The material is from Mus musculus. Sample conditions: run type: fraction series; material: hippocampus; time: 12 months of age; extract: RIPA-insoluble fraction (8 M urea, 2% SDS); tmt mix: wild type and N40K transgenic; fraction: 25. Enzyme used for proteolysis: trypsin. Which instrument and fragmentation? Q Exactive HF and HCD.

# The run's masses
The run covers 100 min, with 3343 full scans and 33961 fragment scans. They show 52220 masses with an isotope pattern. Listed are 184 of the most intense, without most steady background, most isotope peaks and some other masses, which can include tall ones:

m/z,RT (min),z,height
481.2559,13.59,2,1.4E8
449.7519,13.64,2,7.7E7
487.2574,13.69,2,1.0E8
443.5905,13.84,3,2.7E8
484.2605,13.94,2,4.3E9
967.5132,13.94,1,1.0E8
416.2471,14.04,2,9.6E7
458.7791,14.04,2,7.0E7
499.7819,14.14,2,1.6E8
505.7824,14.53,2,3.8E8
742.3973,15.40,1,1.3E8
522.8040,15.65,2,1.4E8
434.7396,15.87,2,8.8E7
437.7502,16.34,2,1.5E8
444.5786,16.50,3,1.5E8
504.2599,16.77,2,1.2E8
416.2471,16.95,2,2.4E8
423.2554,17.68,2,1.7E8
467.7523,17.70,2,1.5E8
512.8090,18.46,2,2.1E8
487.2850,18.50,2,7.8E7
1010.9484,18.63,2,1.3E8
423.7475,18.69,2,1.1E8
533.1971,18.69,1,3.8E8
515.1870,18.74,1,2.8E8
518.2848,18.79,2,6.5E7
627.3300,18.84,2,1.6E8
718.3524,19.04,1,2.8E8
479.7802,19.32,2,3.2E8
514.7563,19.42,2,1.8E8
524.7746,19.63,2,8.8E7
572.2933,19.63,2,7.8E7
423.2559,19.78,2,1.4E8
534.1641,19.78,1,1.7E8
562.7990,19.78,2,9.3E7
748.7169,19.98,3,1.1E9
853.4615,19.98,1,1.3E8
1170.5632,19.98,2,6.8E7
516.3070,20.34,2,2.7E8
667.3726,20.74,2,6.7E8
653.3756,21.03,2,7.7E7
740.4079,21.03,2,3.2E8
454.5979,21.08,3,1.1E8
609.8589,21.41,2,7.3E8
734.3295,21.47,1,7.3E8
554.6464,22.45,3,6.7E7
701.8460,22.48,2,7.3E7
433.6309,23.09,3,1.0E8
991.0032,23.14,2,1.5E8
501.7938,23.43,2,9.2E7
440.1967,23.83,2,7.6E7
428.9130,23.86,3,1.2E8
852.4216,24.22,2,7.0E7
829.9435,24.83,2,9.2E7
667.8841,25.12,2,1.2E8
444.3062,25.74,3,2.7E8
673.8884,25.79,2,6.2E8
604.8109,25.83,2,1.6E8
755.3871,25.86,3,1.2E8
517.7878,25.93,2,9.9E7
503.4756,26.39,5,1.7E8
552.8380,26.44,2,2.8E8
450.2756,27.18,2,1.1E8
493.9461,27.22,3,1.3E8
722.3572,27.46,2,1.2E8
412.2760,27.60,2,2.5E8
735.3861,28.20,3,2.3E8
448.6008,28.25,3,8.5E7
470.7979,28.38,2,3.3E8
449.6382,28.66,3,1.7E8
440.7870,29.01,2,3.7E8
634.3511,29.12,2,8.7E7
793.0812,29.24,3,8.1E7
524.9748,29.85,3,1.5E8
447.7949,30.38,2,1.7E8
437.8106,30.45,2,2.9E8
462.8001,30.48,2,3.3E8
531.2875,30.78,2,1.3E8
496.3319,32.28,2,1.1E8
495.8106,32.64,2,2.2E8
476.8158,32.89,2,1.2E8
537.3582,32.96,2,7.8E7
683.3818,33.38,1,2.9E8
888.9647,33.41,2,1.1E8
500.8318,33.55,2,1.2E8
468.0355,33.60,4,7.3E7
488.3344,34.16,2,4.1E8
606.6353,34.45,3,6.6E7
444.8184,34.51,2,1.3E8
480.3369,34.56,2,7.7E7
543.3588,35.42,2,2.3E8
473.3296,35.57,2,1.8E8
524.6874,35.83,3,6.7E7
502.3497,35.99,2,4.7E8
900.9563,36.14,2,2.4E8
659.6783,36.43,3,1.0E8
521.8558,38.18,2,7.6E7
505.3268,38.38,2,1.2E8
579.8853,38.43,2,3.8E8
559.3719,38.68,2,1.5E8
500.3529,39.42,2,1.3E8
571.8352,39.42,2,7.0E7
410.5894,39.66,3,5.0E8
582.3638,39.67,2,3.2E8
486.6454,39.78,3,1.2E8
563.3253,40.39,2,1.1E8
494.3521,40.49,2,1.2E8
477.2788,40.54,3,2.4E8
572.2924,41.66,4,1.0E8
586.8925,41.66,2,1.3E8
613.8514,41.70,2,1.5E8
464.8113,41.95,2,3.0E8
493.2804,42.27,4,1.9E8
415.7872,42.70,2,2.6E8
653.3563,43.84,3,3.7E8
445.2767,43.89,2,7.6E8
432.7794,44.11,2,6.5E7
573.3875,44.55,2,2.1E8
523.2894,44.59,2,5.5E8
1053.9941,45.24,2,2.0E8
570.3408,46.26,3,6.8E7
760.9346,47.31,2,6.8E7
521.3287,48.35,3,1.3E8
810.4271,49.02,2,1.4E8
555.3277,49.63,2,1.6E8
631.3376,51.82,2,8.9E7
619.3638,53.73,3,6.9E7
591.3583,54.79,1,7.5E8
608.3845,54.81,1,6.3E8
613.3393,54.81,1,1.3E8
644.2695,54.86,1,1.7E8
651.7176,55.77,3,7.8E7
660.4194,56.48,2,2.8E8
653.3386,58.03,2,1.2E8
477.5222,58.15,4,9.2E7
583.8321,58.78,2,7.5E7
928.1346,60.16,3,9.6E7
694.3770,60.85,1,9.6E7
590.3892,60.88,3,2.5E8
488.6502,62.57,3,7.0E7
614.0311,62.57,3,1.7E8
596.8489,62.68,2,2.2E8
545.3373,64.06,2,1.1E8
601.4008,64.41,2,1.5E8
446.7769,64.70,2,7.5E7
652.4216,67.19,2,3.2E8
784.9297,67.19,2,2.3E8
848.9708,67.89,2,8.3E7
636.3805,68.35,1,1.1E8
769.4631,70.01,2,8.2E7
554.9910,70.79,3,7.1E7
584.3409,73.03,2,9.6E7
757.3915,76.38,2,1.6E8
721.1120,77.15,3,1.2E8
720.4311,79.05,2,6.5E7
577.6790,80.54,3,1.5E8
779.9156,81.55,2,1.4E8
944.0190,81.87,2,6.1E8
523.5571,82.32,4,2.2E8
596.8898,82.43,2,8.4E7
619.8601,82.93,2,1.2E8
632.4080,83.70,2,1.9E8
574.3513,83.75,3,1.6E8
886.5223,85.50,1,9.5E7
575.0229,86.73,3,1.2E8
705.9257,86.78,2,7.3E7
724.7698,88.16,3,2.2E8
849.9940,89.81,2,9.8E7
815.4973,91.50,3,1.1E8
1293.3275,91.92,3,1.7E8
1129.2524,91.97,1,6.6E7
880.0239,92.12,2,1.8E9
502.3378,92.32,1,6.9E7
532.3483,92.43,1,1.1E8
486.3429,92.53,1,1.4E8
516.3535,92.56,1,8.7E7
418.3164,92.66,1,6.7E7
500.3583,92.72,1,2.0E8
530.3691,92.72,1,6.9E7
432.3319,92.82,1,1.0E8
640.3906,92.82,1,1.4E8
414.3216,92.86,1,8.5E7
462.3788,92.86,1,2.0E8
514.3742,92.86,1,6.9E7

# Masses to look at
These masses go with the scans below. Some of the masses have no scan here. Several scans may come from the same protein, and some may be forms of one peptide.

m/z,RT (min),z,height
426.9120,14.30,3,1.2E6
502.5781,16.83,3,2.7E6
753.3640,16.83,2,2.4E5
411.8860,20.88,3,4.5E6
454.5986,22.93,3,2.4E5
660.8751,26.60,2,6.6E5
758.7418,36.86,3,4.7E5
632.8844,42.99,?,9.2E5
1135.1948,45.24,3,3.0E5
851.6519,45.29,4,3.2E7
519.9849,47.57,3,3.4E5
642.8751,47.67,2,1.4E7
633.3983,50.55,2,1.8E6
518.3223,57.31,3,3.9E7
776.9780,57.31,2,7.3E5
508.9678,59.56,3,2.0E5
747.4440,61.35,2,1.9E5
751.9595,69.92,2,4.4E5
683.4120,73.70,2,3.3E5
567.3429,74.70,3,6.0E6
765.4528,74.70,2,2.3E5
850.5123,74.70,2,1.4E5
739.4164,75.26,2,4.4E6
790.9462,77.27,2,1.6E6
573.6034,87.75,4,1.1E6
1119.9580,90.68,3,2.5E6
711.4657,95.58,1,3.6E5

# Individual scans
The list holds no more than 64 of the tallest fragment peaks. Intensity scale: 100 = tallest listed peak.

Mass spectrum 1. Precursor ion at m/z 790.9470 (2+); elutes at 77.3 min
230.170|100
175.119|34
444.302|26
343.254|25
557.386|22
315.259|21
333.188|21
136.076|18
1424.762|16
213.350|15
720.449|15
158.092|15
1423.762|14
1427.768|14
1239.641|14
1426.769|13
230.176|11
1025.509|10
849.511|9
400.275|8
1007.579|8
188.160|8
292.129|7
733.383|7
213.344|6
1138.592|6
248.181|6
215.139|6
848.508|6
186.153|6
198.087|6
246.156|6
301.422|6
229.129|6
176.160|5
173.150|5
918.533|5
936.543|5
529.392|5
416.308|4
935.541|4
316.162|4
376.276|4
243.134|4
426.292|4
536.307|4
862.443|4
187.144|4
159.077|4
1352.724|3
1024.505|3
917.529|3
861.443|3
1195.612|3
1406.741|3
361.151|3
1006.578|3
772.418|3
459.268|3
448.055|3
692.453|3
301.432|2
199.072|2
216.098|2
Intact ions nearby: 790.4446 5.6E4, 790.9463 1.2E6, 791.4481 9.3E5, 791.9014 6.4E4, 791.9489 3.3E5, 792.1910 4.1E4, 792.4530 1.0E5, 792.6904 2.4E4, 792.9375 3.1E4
Possible peptides:
* (+229.16)-LTLYQSALESAR (0.99)
From: Coiled-coil and C2 domain-containing protein 1A (Cc2d1a, Q8K1A6)
Assignments: 175.119 y1 +R, 246.156 y2 +A, 333.188 y3 +S, 733.383 y7, 861.443 y8 +Q, 1024.505 y9 +Y, 343.254 b1 +(+229.16)-L, 444.302 b2 +T, 557.386 b3 +L, 720.449 b4 +Y, 848.508 b5 +Q, 935.541 b6 +S, 1006.578 b7 +A, 158.092 y1-NH3, 229.129 y2-NH3, 316.162 y3-NH3, 426.292 b2-H2O, 917.529 b6-H2O, 315.259 a1, 416.308 a2, 529.392 a3, 692.453 a4, 159.077 int SA, 187.144 int TL-CO, 198.087 int QS-H2O, 215.139 int TL, 216.098 int QS, 243.134 int LE, 292.129 int YQ, 136.076 immonium Y, 230.170 intact tag

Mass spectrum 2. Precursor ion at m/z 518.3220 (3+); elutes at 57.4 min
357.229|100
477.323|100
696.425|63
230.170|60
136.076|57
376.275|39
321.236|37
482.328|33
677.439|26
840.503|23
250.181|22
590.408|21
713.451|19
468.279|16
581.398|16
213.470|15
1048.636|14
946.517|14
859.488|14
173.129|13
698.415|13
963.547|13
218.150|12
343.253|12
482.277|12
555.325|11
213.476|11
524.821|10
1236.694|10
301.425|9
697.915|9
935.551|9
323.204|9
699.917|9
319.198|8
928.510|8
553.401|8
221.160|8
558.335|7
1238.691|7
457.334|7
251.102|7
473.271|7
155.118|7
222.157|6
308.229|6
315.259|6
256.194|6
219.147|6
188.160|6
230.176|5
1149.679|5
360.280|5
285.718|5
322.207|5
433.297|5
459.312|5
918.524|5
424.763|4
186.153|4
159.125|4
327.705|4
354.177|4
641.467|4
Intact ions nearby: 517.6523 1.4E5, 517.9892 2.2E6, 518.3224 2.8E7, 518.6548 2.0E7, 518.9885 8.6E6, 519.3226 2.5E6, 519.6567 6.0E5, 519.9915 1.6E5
Possible peptides:
* (+229.16)-IRVDYSITK(+229.16) (0.99)
From: Transformer-2 protein homolog alpha (Tra2a, Q6PFR5)
Assignments: 376.275 y1 +K(+229.16), 477.323 y2 +T, 590.408 y3 +I, 677.439 y4 +S, 840.503 y5 +Y, 343.253 b1 +(+229.16)-I, 250.181 b2++ +R, 713.451 b4 +VD, 357.229 b4++, 963.547 b6 +YS, 482.277 b6++, 459.312 y2-H2O, 482.328 b2-NH3, 581.398 b3-NH3, 696.425 b4-NH3, 859.488 b5-NH3, 946.517 b6-NH3, 473.271 b6-H2O++, 315.259 a1, 935.551 a6, 251.102 int YS, 136.076 immonium Y, 230.170 intact tag

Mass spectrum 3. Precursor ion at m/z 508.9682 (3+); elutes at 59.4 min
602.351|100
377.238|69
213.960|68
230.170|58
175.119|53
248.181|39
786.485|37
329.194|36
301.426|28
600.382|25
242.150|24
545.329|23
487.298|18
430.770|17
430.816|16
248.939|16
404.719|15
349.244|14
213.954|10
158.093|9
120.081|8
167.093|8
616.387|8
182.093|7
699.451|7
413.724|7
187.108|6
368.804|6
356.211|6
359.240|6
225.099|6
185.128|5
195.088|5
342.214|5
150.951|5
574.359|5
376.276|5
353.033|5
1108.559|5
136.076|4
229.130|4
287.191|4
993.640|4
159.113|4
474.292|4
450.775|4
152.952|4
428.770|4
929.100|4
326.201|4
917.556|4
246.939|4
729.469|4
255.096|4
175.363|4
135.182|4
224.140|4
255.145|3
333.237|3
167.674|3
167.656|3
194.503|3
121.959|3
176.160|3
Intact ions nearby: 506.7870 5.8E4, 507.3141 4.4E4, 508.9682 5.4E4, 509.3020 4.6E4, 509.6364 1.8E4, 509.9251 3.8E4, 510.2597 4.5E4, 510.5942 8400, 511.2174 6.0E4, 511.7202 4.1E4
Possible peptides:
* (+229.16)-FPAGHSVIQLAR (0.99)
From: Chromobox protein homolog 8 (Cbx8, Q9QXV1)
Assignments: 175.119 y1 +R, 359.240 y3 +LA, 487.298 y4 +Q, 600.382 y5 +I, 699.451 y6 +V, 786.485 y7 +S, 377.238 b1 +(+229.16)-F, 474.292 b2 +P, 545.329 b3 +A, 602.351 b4 +G, 413.724 b6++ +HS, 158.093 y1-NH3, 229.130 y2-NH3, 342.214 y3-NH3, 404.719 b6-H2O++, 349.244 a1, 574.359 a4, 159.113 int SV-CO, 167.093 int GH-CO, 185.128 int LA, 187.108 int SV, 195.088 int GH, 225.099 int HS, 242.150 int IQ, 120.081 immonium F, 230.170 intact tag

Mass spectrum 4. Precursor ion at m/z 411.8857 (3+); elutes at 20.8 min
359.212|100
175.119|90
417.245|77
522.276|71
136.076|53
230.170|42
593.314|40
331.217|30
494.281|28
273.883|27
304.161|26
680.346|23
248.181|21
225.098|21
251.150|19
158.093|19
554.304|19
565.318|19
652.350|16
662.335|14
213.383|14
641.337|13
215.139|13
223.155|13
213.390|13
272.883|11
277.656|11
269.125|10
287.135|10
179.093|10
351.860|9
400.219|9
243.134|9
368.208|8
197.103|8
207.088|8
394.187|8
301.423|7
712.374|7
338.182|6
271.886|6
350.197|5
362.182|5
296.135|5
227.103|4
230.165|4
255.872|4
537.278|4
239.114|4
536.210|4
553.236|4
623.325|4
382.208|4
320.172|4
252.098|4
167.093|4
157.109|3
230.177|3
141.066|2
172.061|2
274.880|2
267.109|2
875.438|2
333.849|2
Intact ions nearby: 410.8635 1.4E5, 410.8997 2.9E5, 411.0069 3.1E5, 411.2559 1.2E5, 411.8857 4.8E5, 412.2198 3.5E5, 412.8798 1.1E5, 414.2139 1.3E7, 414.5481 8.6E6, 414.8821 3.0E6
Possible peptides:
* (+229.16)-EYASHLER (0.99)
From: Coiled-coil and C2 domain-containing protein 1A (Cc2d1a, Q8K1A6)
Assignments: 175.119 y1 +R, 304.161 y2 +E, 417.245 y3 +L, 554.304 y4 +H, 277.656 y4++, 641.337 y5 +S, 712.374 y6 +A, 875.438 y7 +Y, 359.212 b1 +(+229.16)-E, 522.276 b2 +Y, 593.314 b3 +A, 680.346 b4 +S, 157.109 y1-H2O, 158.093 y1-NH3, 287.135 y2-NH3, 400.219 y3-NH3, 537.278 y4-NH3, 623.325 y5-H2O, 662.335 b4-H2O, 331.217 a1, 494.281 a2, 565.318 a3, 652.350 a4, 197.103 int SH-CO, 207.088 int SH-H2O, 215.139 int LE-CO, 223.155 int HL-CO, 225.098 int SH, 243.134 int LE, 251.150 int HL, 296.135 int ASH, 320.172 int SHL-H2O, 338.182 int SHL, 136.076 immonium Y, 230.170 intact tag

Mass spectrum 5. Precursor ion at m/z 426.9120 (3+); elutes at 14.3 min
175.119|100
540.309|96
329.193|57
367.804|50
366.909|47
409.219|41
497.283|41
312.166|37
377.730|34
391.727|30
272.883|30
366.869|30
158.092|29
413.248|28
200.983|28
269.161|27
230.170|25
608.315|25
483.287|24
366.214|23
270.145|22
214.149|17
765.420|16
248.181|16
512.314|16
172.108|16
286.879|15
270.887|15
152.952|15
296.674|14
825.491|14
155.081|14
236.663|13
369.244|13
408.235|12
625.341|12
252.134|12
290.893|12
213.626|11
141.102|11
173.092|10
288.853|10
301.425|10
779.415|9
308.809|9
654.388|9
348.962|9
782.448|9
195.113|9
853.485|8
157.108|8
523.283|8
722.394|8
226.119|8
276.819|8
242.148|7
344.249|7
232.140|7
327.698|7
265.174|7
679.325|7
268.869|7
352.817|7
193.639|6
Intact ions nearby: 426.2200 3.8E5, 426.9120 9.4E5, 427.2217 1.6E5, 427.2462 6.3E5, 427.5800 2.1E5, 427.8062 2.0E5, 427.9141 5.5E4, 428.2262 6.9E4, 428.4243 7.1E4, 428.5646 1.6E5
Possible peptides:
* (+229.16)-RNGPQAPPGR (0.99)
From: Coiled-coil and C2 domain-containing protein 1A (Cc2d1a, Q8K1A6)
Assignments: 175.119 y1 +R, 232.140 y2 +G, 329.193 y3 +P, 213.626 y4++ +P, 497.283 y5 +A, 625.341 y6 +Q, 722.394 y7 +P, 779.415 y8 +G, 193.639 b1++ +(+229.16)-R, 654.388 b4 +NGP, 327.698 b4++, 782.448 b5 +Q, 391.727 b5++, 853.485 b6 +A, 157.108 y1-H2O, 158.092 y1-NH3, 312.166 y3-NH3, 408.235 y4-H2O, 409.219 y4-NH3, 608.315 y6-NH3, 483.287 b2-NH3, 242.148 b2-NH3++, 540.309 b3-NH3, 765.420 b5-NH3, 825.491 a6, 155.081 int GP, 195.113 int PP, 226.119 int PQ, 252.134 int PPG, 230.170 intact tag

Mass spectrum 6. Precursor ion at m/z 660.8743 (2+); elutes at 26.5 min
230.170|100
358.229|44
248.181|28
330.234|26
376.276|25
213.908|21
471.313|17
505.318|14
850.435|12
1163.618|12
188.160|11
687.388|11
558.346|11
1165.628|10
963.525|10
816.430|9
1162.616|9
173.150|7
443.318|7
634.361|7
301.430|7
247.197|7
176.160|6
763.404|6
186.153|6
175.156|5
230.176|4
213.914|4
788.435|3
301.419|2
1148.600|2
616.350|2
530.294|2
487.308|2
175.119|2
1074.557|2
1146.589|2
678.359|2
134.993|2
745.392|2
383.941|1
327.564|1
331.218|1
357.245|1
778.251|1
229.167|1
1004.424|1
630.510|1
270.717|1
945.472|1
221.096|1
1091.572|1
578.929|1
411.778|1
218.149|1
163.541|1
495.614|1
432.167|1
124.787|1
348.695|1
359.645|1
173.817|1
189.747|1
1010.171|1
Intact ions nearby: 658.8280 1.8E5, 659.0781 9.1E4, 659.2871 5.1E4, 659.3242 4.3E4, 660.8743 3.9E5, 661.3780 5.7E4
Possible peptides:
* (+229.16)-QLSEEEK(+229.16) (0.99)
From: Trafficking protein particle complex subunit 9 (Trappc9, Q3U0M1) (or a close relative)
Assignments: 376.276 y1 +K(+229.16), 505.318 y2 +E, 634.361 y3 +E, 763.404 y4 +E, 850.435 y5 +S, 963.525 y6 +L, 358.229 b1 +(+229.16)-Q, 471.313 b2 +L, 558.346 b3 +S, 687.388 b4 +E, 816.430 b5 +E, 945.472 b6 +E, 487.308 y2-H2O, 616.350 y3-H2O, 745.392 y4-H2O, 330.234 a1, 443.318 a2, 788.435 a5, 230.170 intact tag

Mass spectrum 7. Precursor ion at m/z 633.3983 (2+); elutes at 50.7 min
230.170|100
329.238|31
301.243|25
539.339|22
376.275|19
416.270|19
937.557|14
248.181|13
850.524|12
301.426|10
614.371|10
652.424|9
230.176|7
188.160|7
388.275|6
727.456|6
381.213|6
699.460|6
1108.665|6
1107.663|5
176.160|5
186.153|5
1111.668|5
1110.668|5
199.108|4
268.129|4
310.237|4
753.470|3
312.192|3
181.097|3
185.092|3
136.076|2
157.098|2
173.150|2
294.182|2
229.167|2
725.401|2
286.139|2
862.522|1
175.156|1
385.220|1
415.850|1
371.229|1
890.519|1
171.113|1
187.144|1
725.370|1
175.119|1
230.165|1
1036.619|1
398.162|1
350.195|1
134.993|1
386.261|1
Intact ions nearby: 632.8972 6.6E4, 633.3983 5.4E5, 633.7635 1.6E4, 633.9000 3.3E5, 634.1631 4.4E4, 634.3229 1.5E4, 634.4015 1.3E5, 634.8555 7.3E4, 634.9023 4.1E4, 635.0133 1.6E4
Possible peptides:
* (+229.16)-VSPTLYK(+229.16) (0.99)
From: Cullin-4A (Cul4a, Q3TCH7)
Assignments: 376.275 y1 +K(+229.16), 539.339 y2 +Y, 652.424 y3 +L, 753.470 y4 +T, 850.524 y5 +P, 937.557 y6 +S, 329.238 b1 +(+229.16)-V, 416.270 b2 +S, 614.371 b4 +PT, 727.456 b5 +L, 890.519 b6 +Y, 301.243 a1, 388.275 a2, 699.460 a5, 862.522 a6, 157.098 int SP-CO, 171.113 int PT-CO, 181.097 int PT-H2O, 185.092 int SP, 199.108 int PT, 268.129 int SPT-H2O, 286.139 int SPT, 294.182 int PTL-H2O, 312.192 int PTL, 136.076 immonium Y, 230.170 intact tag

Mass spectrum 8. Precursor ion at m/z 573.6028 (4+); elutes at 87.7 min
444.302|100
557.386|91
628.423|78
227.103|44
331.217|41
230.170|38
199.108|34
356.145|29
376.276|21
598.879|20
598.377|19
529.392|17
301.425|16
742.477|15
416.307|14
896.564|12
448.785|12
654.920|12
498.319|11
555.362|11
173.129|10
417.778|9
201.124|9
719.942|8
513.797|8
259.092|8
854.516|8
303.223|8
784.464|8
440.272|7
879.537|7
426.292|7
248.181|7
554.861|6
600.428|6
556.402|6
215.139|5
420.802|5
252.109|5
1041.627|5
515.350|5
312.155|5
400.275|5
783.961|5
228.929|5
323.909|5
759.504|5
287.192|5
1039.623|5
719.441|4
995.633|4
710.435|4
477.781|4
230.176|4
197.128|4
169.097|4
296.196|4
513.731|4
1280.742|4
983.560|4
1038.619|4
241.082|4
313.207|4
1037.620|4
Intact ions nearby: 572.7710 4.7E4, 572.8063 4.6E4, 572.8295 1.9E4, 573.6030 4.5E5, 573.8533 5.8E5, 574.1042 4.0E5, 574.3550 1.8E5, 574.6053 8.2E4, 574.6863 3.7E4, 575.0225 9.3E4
Possible peptides:
* (+229.16)-TLIAPEELSLVHNLRK(+229.16) (0.99)
From: Small ribosomal subunit protein mS29 (Dap3, Q9ER88)
Assignments: 376.276 y1 +K(+229.16), 759.504 y4 +NLR, 896.564 y5 +H, 448.785 y5++, 995.633 y6 +V, 498.319 y6++, 554.861 y7++ +L, 598.377 y8++ +S, 654.920 y9++ +L, 719.441 y10++ +E, 783.961 y11++ +E, 331.217 b1 +(+229.16)-T, 444.302 b2 +L, 557.386 b3 +I, 628.423 b4 +A, 854.516 b6 +PE, 983.560 b7 +E, 515.350 y2-NH3, 742.477 y4-NH3, 879.537 y5-NH3, 440.272 y5-NH3++, 710.435 y10-H2O++, 426.292 b2-H2O, 303.223 a1, 416.307 a2, 529.392 a3, 600.428 a4, 169.097 int AP, 173.129 int LS-CO, 199.108 int PE-CO, 201.124 int LS, 227.103 int PE, 241.082 int EE-H2O, 252.109 int HN, 259.092 int EE, 356.145 int PEE, 230.170 intact tag, 598.879 y8++ isotope, 784.464 y11++ isotope

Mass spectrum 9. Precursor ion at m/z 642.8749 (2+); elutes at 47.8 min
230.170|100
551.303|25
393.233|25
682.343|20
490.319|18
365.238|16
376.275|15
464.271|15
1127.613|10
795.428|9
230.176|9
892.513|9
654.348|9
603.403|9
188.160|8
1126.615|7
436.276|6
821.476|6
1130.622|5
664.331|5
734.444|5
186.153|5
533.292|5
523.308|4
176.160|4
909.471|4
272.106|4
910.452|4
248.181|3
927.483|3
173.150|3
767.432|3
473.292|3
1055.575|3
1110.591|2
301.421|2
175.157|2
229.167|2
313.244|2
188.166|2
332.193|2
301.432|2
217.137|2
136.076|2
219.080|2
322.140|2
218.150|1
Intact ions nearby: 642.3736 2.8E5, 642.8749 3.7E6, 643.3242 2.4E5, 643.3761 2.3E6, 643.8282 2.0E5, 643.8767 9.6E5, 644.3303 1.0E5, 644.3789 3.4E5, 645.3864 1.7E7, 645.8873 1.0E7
Possible peptides:
* (+229.16)-YASMINK(+229.16) (0.99)
From: NADH dehydrogenase [ubiquinone] 1 alpha subcomplex subunit 3 (Ndufa3, Q9CQ91)
Assignments: 376.275 y1 +K(+229.16), 490.319 y2 +N, 603.403 y3 +I, 734.444 y4 +M, 821.476 y5 +S, 892.513 y6 +A, 393.233 b1 +(+229.16)-Y, 464.271 b2 +A, 551.303 b3 +S, 682.343 b4 +M, 795.428 b5 +I, 909.471 b6 +N, 473.292 y2-NH3, 533.292 b3-H2O, 664.331 b4-H2O, 365.238 a1, 436.276 a2, 523.308 a3, 654.348 a4, 767.432 a5, 219.080 int SM, 136.076 immonium Y, 230.170 intact tag

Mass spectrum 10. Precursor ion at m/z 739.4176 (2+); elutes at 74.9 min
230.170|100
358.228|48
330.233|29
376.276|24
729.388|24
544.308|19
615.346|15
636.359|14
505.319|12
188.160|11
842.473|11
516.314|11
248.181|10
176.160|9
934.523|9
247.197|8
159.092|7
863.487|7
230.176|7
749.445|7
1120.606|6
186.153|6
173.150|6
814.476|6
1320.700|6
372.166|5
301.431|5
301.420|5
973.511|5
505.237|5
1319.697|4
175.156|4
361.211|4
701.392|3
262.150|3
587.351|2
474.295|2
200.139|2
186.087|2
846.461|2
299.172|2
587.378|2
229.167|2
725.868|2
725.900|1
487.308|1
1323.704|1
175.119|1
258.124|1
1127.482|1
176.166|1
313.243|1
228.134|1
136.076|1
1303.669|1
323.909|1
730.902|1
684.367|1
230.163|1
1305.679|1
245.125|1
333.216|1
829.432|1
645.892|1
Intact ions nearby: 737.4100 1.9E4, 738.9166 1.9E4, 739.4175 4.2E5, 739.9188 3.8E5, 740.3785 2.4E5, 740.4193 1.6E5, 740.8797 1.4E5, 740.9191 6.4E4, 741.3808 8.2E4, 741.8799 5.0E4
Possible peptides:
* (+229.16)-QWANLMEK(+229.16) (0.99)
From: Apolipoprotein E (Apoe, P08226)
Assignments: 376.276 y1 +K(+229.16), 505.319 y2 +E, 636.359 y3 +M, 749.445 y4 +L, 863.487 y5 +N, 934.523 y6 +A, 1120.606 y7 +W, 358.228 b1 +(+229.16)-Q, 544.308 b2 +W, 615.346 b3 +A, 729.388 b4 +N, 842.473 b5 +L, 973.511 b6 +M, 487.308 y2-H2O, 846.461 y5-NH3, 330.233 a1, 516.314 a2, 587.351 a3, 701.392 a4, 814.476 a5, 730.902 precursor-NH3++, 186.087 int AN, 200.139 int NL-CO, 228.134 int NL, 258.124 int WA, 299.172 int ANL, 372.166 int WAN, 159.092 immonium W, 230.170 intact tag

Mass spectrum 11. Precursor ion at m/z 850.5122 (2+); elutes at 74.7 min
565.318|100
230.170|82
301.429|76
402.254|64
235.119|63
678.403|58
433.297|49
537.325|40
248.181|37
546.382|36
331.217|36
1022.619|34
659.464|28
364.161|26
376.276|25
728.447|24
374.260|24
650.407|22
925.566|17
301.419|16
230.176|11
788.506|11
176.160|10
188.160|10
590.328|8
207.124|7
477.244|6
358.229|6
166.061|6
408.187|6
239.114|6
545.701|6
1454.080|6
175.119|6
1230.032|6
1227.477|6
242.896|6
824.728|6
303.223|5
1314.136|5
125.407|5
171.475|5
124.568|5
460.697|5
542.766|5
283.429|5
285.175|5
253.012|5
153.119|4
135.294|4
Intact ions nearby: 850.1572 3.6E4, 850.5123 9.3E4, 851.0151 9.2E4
Possible peptides:
* (+229.16)-TAYLPHELLGK(+229.16) (0.99)
From: Small ribosomal subunit protein mS29 (Dap3, Q9ER88)
Assignments: 376.276 y1 +K(+229.16), 433.297 y2 +G, 546.382 y3 +L, 659.464 y4 +L, 788.506 y5 +E, 925.566 y6 +H, 1022.619 y7 +P, 331.217 b1 +(+229.16)-T, 402.254 b2 +A, 565.318 b3 +Y, 678.403 b4 +L, 303.223 a1, 374.260 a2, 537.325 a3, 650.407 a4, 207.124 int PH-CO, 235.119 int PH, 364.161 int PHE, 477.244 int LPHE, 590.328 int PHELL, 230.170 intact tag

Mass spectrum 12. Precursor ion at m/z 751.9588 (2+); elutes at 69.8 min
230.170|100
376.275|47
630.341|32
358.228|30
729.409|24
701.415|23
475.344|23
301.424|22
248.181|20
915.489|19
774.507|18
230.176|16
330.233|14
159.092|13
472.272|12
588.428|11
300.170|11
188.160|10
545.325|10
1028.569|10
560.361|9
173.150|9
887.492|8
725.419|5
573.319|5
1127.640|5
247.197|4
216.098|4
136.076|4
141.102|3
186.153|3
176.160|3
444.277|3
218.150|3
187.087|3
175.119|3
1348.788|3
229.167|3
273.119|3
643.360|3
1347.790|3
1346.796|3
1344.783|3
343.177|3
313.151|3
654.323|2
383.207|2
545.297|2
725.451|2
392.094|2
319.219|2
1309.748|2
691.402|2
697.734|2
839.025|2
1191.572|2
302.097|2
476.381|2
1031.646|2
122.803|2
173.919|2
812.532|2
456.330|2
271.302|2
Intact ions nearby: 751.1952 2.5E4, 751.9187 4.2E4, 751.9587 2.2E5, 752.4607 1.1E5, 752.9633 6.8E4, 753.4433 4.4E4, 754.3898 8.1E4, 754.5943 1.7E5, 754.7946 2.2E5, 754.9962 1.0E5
Possible peptides:
* (+229.16)-QNTGVWLVK(+229.16) (0.99)
From: General transcription factor IIF subunit 2 (Gtf2f2, Q8R0A0)
Assignments: 376.275 y1 +K(+229.16), 475.344 y2 +V, 588.428 y3 +L, 774.507 y4 +W, 1031.646 y7 +TGV, 358.228 b1 +(+229.16)-Q, 472.272 b2 +N, 573.319 b3 +T, 630.341 b4 +G, 729.409 b5 +V, 915.489 b6 +W, 1028.569 b7 +L, 1127.640 b8 +V, 330.233 a1, 444.277 a2, 545.325 a3, 701.415 a5, 887.492 a6, 216.098 int NT, 273.119 int NTG, 300.170 int WL, 343.177 int GVW, 159.092 immonium W, 230.170 intact tag

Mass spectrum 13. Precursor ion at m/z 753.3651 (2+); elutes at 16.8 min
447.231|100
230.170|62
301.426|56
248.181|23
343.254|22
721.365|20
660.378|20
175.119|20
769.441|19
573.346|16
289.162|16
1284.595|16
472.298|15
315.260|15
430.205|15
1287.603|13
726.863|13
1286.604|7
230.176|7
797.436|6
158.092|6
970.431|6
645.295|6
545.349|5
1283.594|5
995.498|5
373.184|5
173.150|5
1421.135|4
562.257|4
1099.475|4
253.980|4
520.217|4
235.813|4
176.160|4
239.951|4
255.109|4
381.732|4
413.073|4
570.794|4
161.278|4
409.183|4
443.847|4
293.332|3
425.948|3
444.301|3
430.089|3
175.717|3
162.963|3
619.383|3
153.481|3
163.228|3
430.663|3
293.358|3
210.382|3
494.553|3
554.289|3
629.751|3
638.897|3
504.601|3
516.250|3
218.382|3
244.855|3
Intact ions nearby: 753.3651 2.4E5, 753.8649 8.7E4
Possible peptides:
* (+229.16)-IETSHM(+15.99)DGTNR (0.99)
From: Nidogen-1 (Nid1, P10493)
Assignments: 175.119 y1 +R, 289.162 y2 +N, 447.231 y4 +GT, 562.257 y5 +D, 343.254 b1 +(+229.16)-I, 472.298 b2 +E, 573.346 b3 +T, 660.378 b4 +S, 797.436 b5 +H, 158.092 y1-NH3, 373.184 y3-NH3, 430.205 y4-NH3, 645.295 y6-CH4SO, 970.431 y9-CH4SO, 1099.475 y10-CH4SO, 995.498 b7-CH4SO, 315.260 a1, 444.301 a2, 545.349 a3, 769.441 a5, 721.365 precursor-CH4SO++, 230.170 intact tag

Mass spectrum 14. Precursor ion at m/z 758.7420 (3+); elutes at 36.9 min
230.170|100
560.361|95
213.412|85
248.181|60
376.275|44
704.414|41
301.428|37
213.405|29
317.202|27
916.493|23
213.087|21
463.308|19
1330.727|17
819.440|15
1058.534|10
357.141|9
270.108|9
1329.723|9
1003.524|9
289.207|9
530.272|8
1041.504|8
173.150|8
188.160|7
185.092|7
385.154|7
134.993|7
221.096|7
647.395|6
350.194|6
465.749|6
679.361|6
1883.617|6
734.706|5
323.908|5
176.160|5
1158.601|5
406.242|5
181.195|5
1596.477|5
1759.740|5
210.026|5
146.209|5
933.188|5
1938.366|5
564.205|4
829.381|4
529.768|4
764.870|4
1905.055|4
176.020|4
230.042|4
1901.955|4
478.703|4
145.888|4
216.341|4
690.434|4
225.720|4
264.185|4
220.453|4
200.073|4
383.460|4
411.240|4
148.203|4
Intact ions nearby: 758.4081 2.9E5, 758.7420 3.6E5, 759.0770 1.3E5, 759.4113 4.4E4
Possible peptides:
* (+229.16)-SPERTEEVLSPDGSPSK(+229.16) at M+1 (0.99)
From: Gamma-adducin (Add3, Q9QYB5)
Assignments: 376.275 y1 +K(+229.16), 463.308 y2 +S, 560.361 y3 +P, 647.395 y4 +S, 704.414 y5 +G, 819.440 y6 +D, 916.493 y7 +P, 1003.524 y8 +S, 317.202 b1 +(+229.16)-S, 1058.534 b7, 529.768 b7++, 679.361 b10++ +VLS, 1041.504 b7-NH3, 289.207 a1, 270.108 int PDG, 357.141 int SPDG, 230.170 intact tag, 530.272 b7++ isotope

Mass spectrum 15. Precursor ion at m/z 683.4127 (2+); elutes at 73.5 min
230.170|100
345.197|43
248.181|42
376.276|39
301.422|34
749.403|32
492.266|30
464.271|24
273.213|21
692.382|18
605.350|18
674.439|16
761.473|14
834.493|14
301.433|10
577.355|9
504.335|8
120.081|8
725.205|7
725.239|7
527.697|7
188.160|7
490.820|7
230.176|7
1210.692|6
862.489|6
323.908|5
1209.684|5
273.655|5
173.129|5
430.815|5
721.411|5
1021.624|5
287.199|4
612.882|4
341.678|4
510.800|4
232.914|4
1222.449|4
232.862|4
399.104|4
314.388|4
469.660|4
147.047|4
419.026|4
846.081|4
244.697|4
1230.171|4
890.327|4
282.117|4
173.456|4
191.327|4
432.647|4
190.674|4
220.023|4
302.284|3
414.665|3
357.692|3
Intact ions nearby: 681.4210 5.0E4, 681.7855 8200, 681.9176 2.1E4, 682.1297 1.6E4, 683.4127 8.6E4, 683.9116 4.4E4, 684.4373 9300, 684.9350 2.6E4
Possible peptides:
* (+229.16)-DFLSGIQK(+229.16) (0.99)
From: Phosphatidylinositol 3,4,5-trisphosphate 5-phosphatase 2 (Inppl1, Q6P549)
Assignments: 376.276 y1 +K(+229.16), 504.335 y2 +Q, 674.439 y4 +GI, 761.473 y5 +S, 1021.624 y7 +FL, 345.197 b1 +(+229.16)-D, 492.266 b2 +F, 605.350 b3 +L, 692.382 b4 +S, 749.403 b5 +G, 862.489 b6 +I, 464.271 a2, 577.355 a3, 721.411 a5, 834.493 a6, 120.081 immonium F, 230.170 intact tag

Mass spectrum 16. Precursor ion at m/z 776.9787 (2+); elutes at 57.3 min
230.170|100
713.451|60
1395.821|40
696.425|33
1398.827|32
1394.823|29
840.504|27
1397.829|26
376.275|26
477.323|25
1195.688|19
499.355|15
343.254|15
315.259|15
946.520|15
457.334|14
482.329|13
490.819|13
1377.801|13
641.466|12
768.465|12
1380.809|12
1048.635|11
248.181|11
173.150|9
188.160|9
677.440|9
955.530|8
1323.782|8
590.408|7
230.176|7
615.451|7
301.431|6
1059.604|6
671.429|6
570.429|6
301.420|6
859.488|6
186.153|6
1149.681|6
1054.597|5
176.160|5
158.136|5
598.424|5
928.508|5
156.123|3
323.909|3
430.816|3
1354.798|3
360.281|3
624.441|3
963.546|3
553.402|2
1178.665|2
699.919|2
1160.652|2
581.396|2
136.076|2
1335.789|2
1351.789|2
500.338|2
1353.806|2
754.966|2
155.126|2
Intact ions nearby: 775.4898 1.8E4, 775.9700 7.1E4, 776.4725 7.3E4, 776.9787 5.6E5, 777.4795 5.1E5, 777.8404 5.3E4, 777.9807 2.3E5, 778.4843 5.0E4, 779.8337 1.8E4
Same neutral mass as scan 2, at another charge and at about the same time. Recurring here: scan 2's b1, b4, b6, y1, y2, y3, y4 and y5.
Possible peptides:
* (+229.16)-IRVDYSITK(+229.16) (0.99)
From: Transformer-2 protein homolog alpha (Tra2a, Q6PFR5)
Assignments: 376.275 y1 +K(+229.16), 477.323 y2 +T, 590.408 y3 +I, 677.440 y4 +S, 840.504 y5 +Y, 955.530 y6 +D, 1054.597 y7 +V, 343.254 b1 +(+229.16)-I, 499.355 b2 +R, 598.424 b3 +V, 713.451 b4 +D, 963.546 b6 +YS, 482.329 b2-NH3, 581.396 b3-NH3, 696.425 b4-NH3, 859.488 b5-NH3, 946.520 b6-NH3, 1059.604 b7-NH3, 1160.652 b8-NH3, 315.259 a1, 570.429 a3, 768.465 precursor-NH3++, 136.076 immonium Y, 230.170 intact tag

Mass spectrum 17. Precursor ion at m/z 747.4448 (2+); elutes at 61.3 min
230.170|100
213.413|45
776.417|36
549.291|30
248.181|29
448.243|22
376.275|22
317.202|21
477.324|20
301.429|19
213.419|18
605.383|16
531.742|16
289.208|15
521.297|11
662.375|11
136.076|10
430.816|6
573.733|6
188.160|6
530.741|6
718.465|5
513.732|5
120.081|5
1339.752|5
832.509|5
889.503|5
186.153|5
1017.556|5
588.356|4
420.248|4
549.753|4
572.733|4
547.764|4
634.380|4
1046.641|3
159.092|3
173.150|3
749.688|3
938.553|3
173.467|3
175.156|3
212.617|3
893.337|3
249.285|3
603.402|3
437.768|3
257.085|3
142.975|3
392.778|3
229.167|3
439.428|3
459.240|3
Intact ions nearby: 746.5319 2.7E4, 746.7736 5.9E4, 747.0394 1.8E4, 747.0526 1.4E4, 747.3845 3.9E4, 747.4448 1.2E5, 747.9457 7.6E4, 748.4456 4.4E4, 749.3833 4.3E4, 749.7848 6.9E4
Possible peptides:
* (+229.16)-SMTLNLQTK(+229.16) (0.99)
From: Leucine-rich repeat-containing protein 7 (Lrrc7, E9Q6L9)
Assignments: 376.275 y1 +K(+229.16), 477.324 y2 +T, 605.383 y3 +Q, 718.465 y4 +L, 832.509 y5 +N, 1046.641 y7 +TL, 317.202 b1 +(+229.16)-S, 448.243 b2 +M, 549.291 b3 +T, 662.375 b4 +L, 776.417 b5 +N, 889.503 b6 +L, 1017.556 b7 +Q, 588.356 y3-NH3, 289.208 a1, 420.248 a2, 521.297 a3, 634.380 a4, 230.170 intact tag

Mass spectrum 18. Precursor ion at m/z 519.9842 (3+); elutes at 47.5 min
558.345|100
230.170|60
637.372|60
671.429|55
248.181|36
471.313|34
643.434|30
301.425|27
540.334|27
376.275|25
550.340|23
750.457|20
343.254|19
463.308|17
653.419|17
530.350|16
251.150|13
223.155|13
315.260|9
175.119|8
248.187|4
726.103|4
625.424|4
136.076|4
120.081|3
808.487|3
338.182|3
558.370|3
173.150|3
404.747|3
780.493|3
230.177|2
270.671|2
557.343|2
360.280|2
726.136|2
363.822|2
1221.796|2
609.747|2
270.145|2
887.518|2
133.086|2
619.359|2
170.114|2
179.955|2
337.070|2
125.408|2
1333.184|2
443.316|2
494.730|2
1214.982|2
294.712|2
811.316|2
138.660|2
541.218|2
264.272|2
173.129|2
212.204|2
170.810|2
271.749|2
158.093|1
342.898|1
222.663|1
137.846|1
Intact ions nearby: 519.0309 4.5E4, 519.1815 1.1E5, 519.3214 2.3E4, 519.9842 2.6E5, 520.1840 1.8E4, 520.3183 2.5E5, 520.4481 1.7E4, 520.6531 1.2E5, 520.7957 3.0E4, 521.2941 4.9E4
Possible peptides:
* (+229.16)-IQSIHLSSSK(+229.16) (0.99)
From: Ankyrin repeat- and BTB/POZ domain-containing protein 3 (Abtb3, Q6GQW0)
Assignments: 376.275 y1 +K(+229.16), 463.308 y2 +S, 550.340 y3 +S, 637.372 y4 +S, 750.457 y5 +L, 887.518 y6 +H, 343.254 b1 +(+229.16)-I, 471.313 b2 +Q, 558.345 b3 +S, 671.429 b4 +I, 808.487 b5 +H, 404.747 b5++, 223.155 y2-H2O++, 619.359 y4-H2O, 540.334 b3-H2O, 653.419 b4-H2O, 315.260 a1, 443.316 a2, 530.350 a3, 643.434 a4, 780.493 a5, 251.150 int IH, 338.182 int SIH, 230.170 intact tag

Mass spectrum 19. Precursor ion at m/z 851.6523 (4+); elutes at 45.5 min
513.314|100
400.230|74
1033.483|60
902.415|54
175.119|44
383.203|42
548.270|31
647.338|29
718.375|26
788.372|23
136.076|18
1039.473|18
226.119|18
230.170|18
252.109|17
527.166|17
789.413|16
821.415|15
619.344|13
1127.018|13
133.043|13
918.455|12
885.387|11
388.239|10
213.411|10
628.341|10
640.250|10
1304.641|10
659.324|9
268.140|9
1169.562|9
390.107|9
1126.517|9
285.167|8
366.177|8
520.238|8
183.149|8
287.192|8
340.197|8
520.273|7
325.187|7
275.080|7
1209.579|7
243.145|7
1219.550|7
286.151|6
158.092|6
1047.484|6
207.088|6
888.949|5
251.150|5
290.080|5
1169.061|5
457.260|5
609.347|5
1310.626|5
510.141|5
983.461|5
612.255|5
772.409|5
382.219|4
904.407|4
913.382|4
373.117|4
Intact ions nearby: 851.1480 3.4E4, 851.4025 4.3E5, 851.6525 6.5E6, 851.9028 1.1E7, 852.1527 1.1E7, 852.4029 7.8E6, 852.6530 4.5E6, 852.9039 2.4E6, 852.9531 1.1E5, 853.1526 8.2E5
Possible peptides:
* (+229.16)-GTC(+57.02)VAAEDQRPINYC(+57.02)ETGLHNC(+57.02)DIPQR (0.99)
From: Nidogen-1 (Nid1, P10493)
Assignments: 175.119 y1 +R, 400.230 y3 +PQ, 513.314 y4 +I, 628.341 y5 +D, 788.372 y6 +C(+57.02), 902.415 y7 +N, 1039.473 y8 +H, 520.238 y8++, 1209.579 y10 +GL, 1310.626 y11 +T, 287.192 b1 +(+229.16)-G, 388.239 b2 +T, 548.270 b3 +C(+57.02), 647.338 b4 +V, 718.375 b5 +A, 789.413 b6 +A, 918.455 b7 +E, 1033.483 b8 +D, 659.324 b10++ +QR, 821.415 b13++ +PIN, 1047.484 b16++ +YC(+57.02)E, 1126.517 b18++ +TG, 158.092 y1-NH3, 285.167 y2-H2O, 286.151 y2-NH3, 382.219 y3-H2O, 383.203 y3-NH3, 885.387 y7-NH3, 520.273 a3, 619.344 a4, 226.119 int PQ, 251.150 int LH, 252.109 int HN, 275.080 int NC(+57.02), 290.080 int C(+57.02)E, 325.187 int PIN, 390.107 int NC(+57.02)D, 527.166 int HNC(+57.02)D, 133.043 immonium C(cam), 136.076 immonium Y, 230.170 intact tag, 1127.018 b18++ isotope

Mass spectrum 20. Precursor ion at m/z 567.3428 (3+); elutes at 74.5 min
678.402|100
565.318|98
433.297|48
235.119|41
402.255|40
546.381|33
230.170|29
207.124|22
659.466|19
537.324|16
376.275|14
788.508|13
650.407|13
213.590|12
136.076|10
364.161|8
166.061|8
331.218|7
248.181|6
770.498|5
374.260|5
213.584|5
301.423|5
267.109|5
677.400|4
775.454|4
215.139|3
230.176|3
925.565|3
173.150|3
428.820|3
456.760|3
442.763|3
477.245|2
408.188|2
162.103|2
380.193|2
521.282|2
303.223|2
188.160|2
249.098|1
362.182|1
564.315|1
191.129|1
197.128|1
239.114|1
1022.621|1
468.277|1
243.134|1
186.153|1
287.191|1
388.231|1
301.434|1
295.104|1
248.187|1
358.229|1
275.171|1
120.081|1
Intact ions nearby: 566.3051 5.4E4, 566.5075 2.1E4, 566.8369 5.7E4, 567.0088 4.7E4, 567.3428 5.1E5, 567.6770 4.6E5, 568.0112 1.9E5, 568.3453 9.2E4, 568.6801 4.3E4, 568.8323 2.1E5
Same neutral mass as scan 11, at another charge and at about the same time. Recurring here: that scan's b4, y1, y2, y3, y4, y5, y6 and y7.
Possible peptides:
* (+229.16)-TAYLPHELLGK(+229.16) (0.99)
From: Small ribosomal subunit protein mS29 (Dap3, Q9ER88)
Assignments: 376.275 y1 +K(+229.16), 433.297 y2 +G, 546.381 y3 +L, 659.466 y4 +L, 788.508 y5 +E, 925.565 y6 +H, 1022.621 y7 +P, 331.218 b1 +(+229.16)-T, 402.255 b2 +A, 565.318 b3 +Y, 678.402 b4 +L, 775.454 b5 +P, 456.760 b6++ +H, 521.282 b7++ +E, 770.498 y5-H2O, 303.223 a1, 374.260 a2, 537.324 a3, 650.407 a4, 207.124 int PH-CO, 215.139 int EL-CO, 235.119 int PH, 239.114 int HE-CO, 243.134 int EL, 249.098 int HE-H2O, 267.109 int HE, 362.182 int HEL-H2O, 364.161 int PHE, 380.193 int HEL, 477.245 int LPHE, 136.076 immonium Y, 230.170 intact tag

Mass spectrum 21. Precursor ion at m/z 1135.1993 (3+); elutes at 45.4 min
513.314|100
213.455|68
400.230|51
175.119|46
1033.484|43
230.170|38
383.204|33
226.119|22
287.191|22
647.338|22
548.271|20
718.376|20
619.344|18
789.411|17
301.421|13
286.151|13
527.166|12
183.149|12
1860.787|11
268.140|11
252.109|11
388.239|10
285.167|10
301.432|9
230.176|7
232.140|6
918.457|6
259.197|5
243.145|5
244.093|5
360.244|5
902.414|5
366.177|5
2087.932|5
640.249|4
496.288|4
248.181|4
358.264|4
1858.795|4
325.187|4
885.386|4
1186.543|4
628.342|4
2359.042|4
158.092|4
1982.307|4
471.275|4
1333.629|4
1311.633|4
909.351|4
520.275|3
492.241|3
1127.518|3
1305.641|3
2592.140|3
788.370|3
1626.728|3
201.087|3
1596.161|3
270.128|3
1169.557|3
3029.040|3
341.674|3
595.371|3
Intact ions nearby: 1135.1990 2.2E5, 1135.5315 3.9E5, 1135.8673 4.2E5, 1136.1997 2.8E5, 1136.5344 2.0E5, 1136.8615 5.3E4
Same neutral mass as scan 19, in a different charge state and at about the same time. Recurring here: scan 19's b7, b8, y1, y3, y4, y5, y6 and y7.
Possible peptides:
* (+229.16)-GTC(+57.02)VAAEDQRPINYC(+57.02)ETGLHNC(+57.02)DIPQR (0.99)
From: Nidogen-1 (Nid1, P10493)
Assignments: 175.119 y1 +R, 400.230 y3 +PQ, 513.314 y4 +I, 628.342 y5 +D, 788.370 y6 +C(+57.02), 902.414 y7 +N, 287.191 b1 +(+229.16)-G, 388.239 b2 +T, 548.271 b3 +C(+57.02), 647.338 b4 +V, 718.376 b5 +A, 789.411 b6 +A, 918.457 b7 +E, 1033.484 b8 +D, 158.092 y1-NH3, 285.167 y2-H2O, 286.151 y2-NH3, 383.204 y3-NH3, 496.288 y4-NH3, 885.386 y7-NH3, 1858.795 y15-H2O, 259.197 a1, 360.244 a2, 520.275 a3, 619.344 a4, 201.087 int AE, 226.119 int PQ, 244.093 int DQ, 252.109 int HN, 325.187 int PIN, 527.166 int HNC(+57.02)D, 230.170 intact tag

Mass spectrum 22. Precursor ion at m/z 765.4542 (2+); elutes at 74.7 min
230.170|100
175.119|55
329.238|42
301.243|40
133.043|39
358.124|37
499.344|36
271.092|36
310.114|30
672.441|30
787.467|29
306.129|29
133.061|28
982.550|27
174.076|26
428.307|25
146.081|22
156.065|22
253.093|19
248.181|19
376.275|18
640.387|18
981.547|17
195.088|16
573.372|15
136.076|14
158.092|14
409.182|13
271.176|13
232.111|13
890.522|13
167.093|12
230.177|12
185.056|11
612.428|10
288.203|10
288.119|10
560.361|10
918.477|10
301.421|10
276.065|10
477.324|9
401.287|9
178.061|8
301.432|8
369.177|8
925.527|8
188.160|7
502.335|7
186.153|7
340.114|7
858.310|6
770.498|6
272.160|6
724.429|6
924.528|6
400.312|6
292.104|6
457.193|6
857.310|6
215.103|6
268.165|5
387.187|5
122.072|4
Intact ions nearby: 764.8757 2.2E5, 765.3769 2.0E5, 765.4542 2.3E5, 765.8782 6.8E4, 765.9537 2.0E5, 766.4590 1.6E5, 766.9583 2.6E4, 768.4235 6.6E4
Possible peptides:
* (+229.16)-VVAIYDYTK(+229.16) (0.99)
From: Abl interactor 1 (Abi1, Q8CBW3) (or a close relative)
Assignments: 376.275 y1 +K(+229.16), 477.324 y2 +T, 640.387 y3 +Y, 918.477 y5 +YD, 329.238 b1 +(+229.16)-V, 428.307 b2 +V, 499.344 b3 +A, 612.428 b4 +I, 890.522 b6 +YD, 301.243 a1, 400.312 a2, 136.076 immonium Y, 230.170 intact tag

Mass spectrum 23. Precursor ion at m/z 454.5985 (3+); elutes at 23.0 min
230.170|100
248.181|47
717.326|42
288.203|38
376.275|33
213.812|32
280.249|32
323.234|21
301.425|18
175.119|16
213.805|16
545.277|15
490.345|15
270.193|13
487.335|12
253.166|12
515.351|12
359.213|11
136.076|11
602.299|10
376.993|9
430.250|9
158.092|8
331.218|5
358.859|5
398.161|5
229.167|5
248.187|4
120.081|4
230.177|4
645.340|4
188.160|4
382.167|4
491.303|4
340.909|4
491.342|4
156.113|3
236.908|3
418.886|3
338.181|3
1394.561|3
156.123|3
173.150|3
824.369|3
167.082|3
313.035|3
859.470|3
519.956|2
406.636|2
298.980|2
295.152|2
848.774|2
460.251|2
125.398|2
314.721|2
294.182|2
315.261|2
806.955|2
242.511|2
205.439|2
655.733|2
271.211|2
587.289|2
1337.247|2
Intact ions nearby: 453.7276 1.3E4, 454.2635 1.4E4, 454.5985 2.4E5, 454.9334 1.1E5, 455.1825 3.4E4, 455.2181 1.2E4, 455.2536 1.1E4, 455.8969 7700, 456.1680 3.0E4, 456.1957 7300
Possible peptides:
* (+229.16)-EADGDLRK(+229.16) (0.80)
From: Poly(ADP-ribose) glycohydrolase (Parg, O88622), if the peptide is right
Assignments: 376.275 y1 +K(+229.16), 323.234 y3++ +LR, 359.213 b1 +(+229.16)-E, 430.250 b2 +A, 545.277 b3 +D, 602.299 b4 +G, 717.326 b5 +D, 515.351 y2-NH3, 314.721 y3-NH3++, 331.218 a1, 230.170 intact tag

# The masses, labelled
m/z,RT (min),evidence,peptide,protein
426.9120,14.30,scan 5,(+229.16)-RNGPQAPPGR,Cc2d1a
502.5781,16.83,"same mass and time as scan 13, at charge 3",(+229.16)-IETSHM(+15.99)DGTNR,Nid1
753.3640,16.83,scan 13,(+229.16)-IETSHM(+15.99)DGTNR,Nid1
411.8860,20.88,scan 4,(+229.16)-EYASHLER,Cc2d1a
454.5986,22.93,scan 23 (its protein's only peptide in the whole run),(+229.16)-EADGDLRK(+229.16) (uncertain),"Parg, if the peptide is right (rests on one peptide)"
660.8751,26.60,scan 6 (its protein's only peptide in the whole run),(+229.16)-QLSEEEK(+229.16),Trappc9 (or a close relative) (rests on one peptide)
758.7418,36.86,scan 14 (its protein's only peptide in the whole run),(+229.16)-SPERTEEVLSPDGSPSK(+229.16) at M+1,Add3 (rests on one peptide)
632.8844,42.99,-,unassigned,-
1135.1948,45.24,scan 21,(+229.16)-GTC(+57.02)VAAEDQRPINYC(+57.02)ETGLHNC(+57.02)DIPQR,Nid1
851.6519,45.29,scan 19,(+229.16)-GTC(+57.02)VAAEDQRPINYC(+57.02)ETGLHNC(+57.02)DIPQR,Nid1
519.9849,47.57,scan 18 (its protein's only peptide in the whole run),(+229.16)-IQSIHLSSSK(+229.16),Abtb3 (rests on one peptide)
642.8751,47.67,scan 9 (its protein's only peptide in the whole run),(+229.16)-YASMINK(+229.16),Ndufa3 (rests on one peptide)
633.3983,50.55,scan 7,(+229.16)-VSPTLYK(+229.16),Cul4a
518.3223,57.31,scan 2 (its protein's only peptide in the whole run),(+229.16)-IRVDYSITK(+229.16),Tra2a (rests on one peptide)
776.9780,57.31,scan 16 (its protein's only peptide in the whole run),(+229.16)-IRVDYSITK(+229.16),Tra2a (rests on one peptide)
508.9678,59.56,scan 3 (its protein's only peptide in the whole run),(+229.16)-FPAGHSVIQLAR,Cbx8 (rests on one peptide)
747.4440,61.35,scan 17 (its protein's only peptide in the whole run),(+229.16)-SMTLNLQTK(+229.16),Lrrc7 (rests on one peptide)
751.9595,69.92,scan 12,(+229.16)-QNTGVWLVK(+229.16),Gtf2f2
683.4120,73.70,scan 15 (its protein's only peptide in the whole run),(+229.16)-DFLSGIQK(+229.16),Inppl1 (rests on one peptide)
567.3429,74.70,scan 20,(+229.16)-TAYLPHELLGK(+229.16),Dap3
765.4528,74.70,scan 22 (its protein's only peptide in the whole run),(+229.16)-VVAIYDYTK(+229.16),Abi1 (or a close relative) (rests on one peptide)
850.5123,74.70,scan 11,(+229.16)-TAYLPHELLGK(+229.16),Dap3
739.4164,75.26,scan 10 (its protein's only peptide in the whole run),(+229.16)-QWANLMEK(+229.16),Apoe (rests on one peptide)
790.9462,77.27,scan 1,(+229.16)-LTLYQSALESAR,Cc2d1a
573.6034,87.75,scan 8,(+229.16)-TLIAPEELSLVHNLRK(+229.16),Dap3
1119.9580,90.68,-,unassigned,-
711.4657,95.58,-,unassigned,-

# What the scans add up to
- Scans 1, 4 and 5: 3 peptides of Coiled-coil and C2 domain-containing protein 1A (Cc2d1a, Q8K1A6). These scans cover residues 4-13, 143-154 and 896-903 of its 943 residues.
- Scans 8, 11 and 20: 2 peptides of Small ribosomal subunit protein mS29 (Dap3, Q9ER88). These scans cover residues 273-288 and 314-324 of its 391 residues.
- Scans 13, 19 and 21: 2 peptides of Nidogen-1 (Nid1, P10493). These scans cover residues 746-772 and 1088-1098 of its 1245 residues.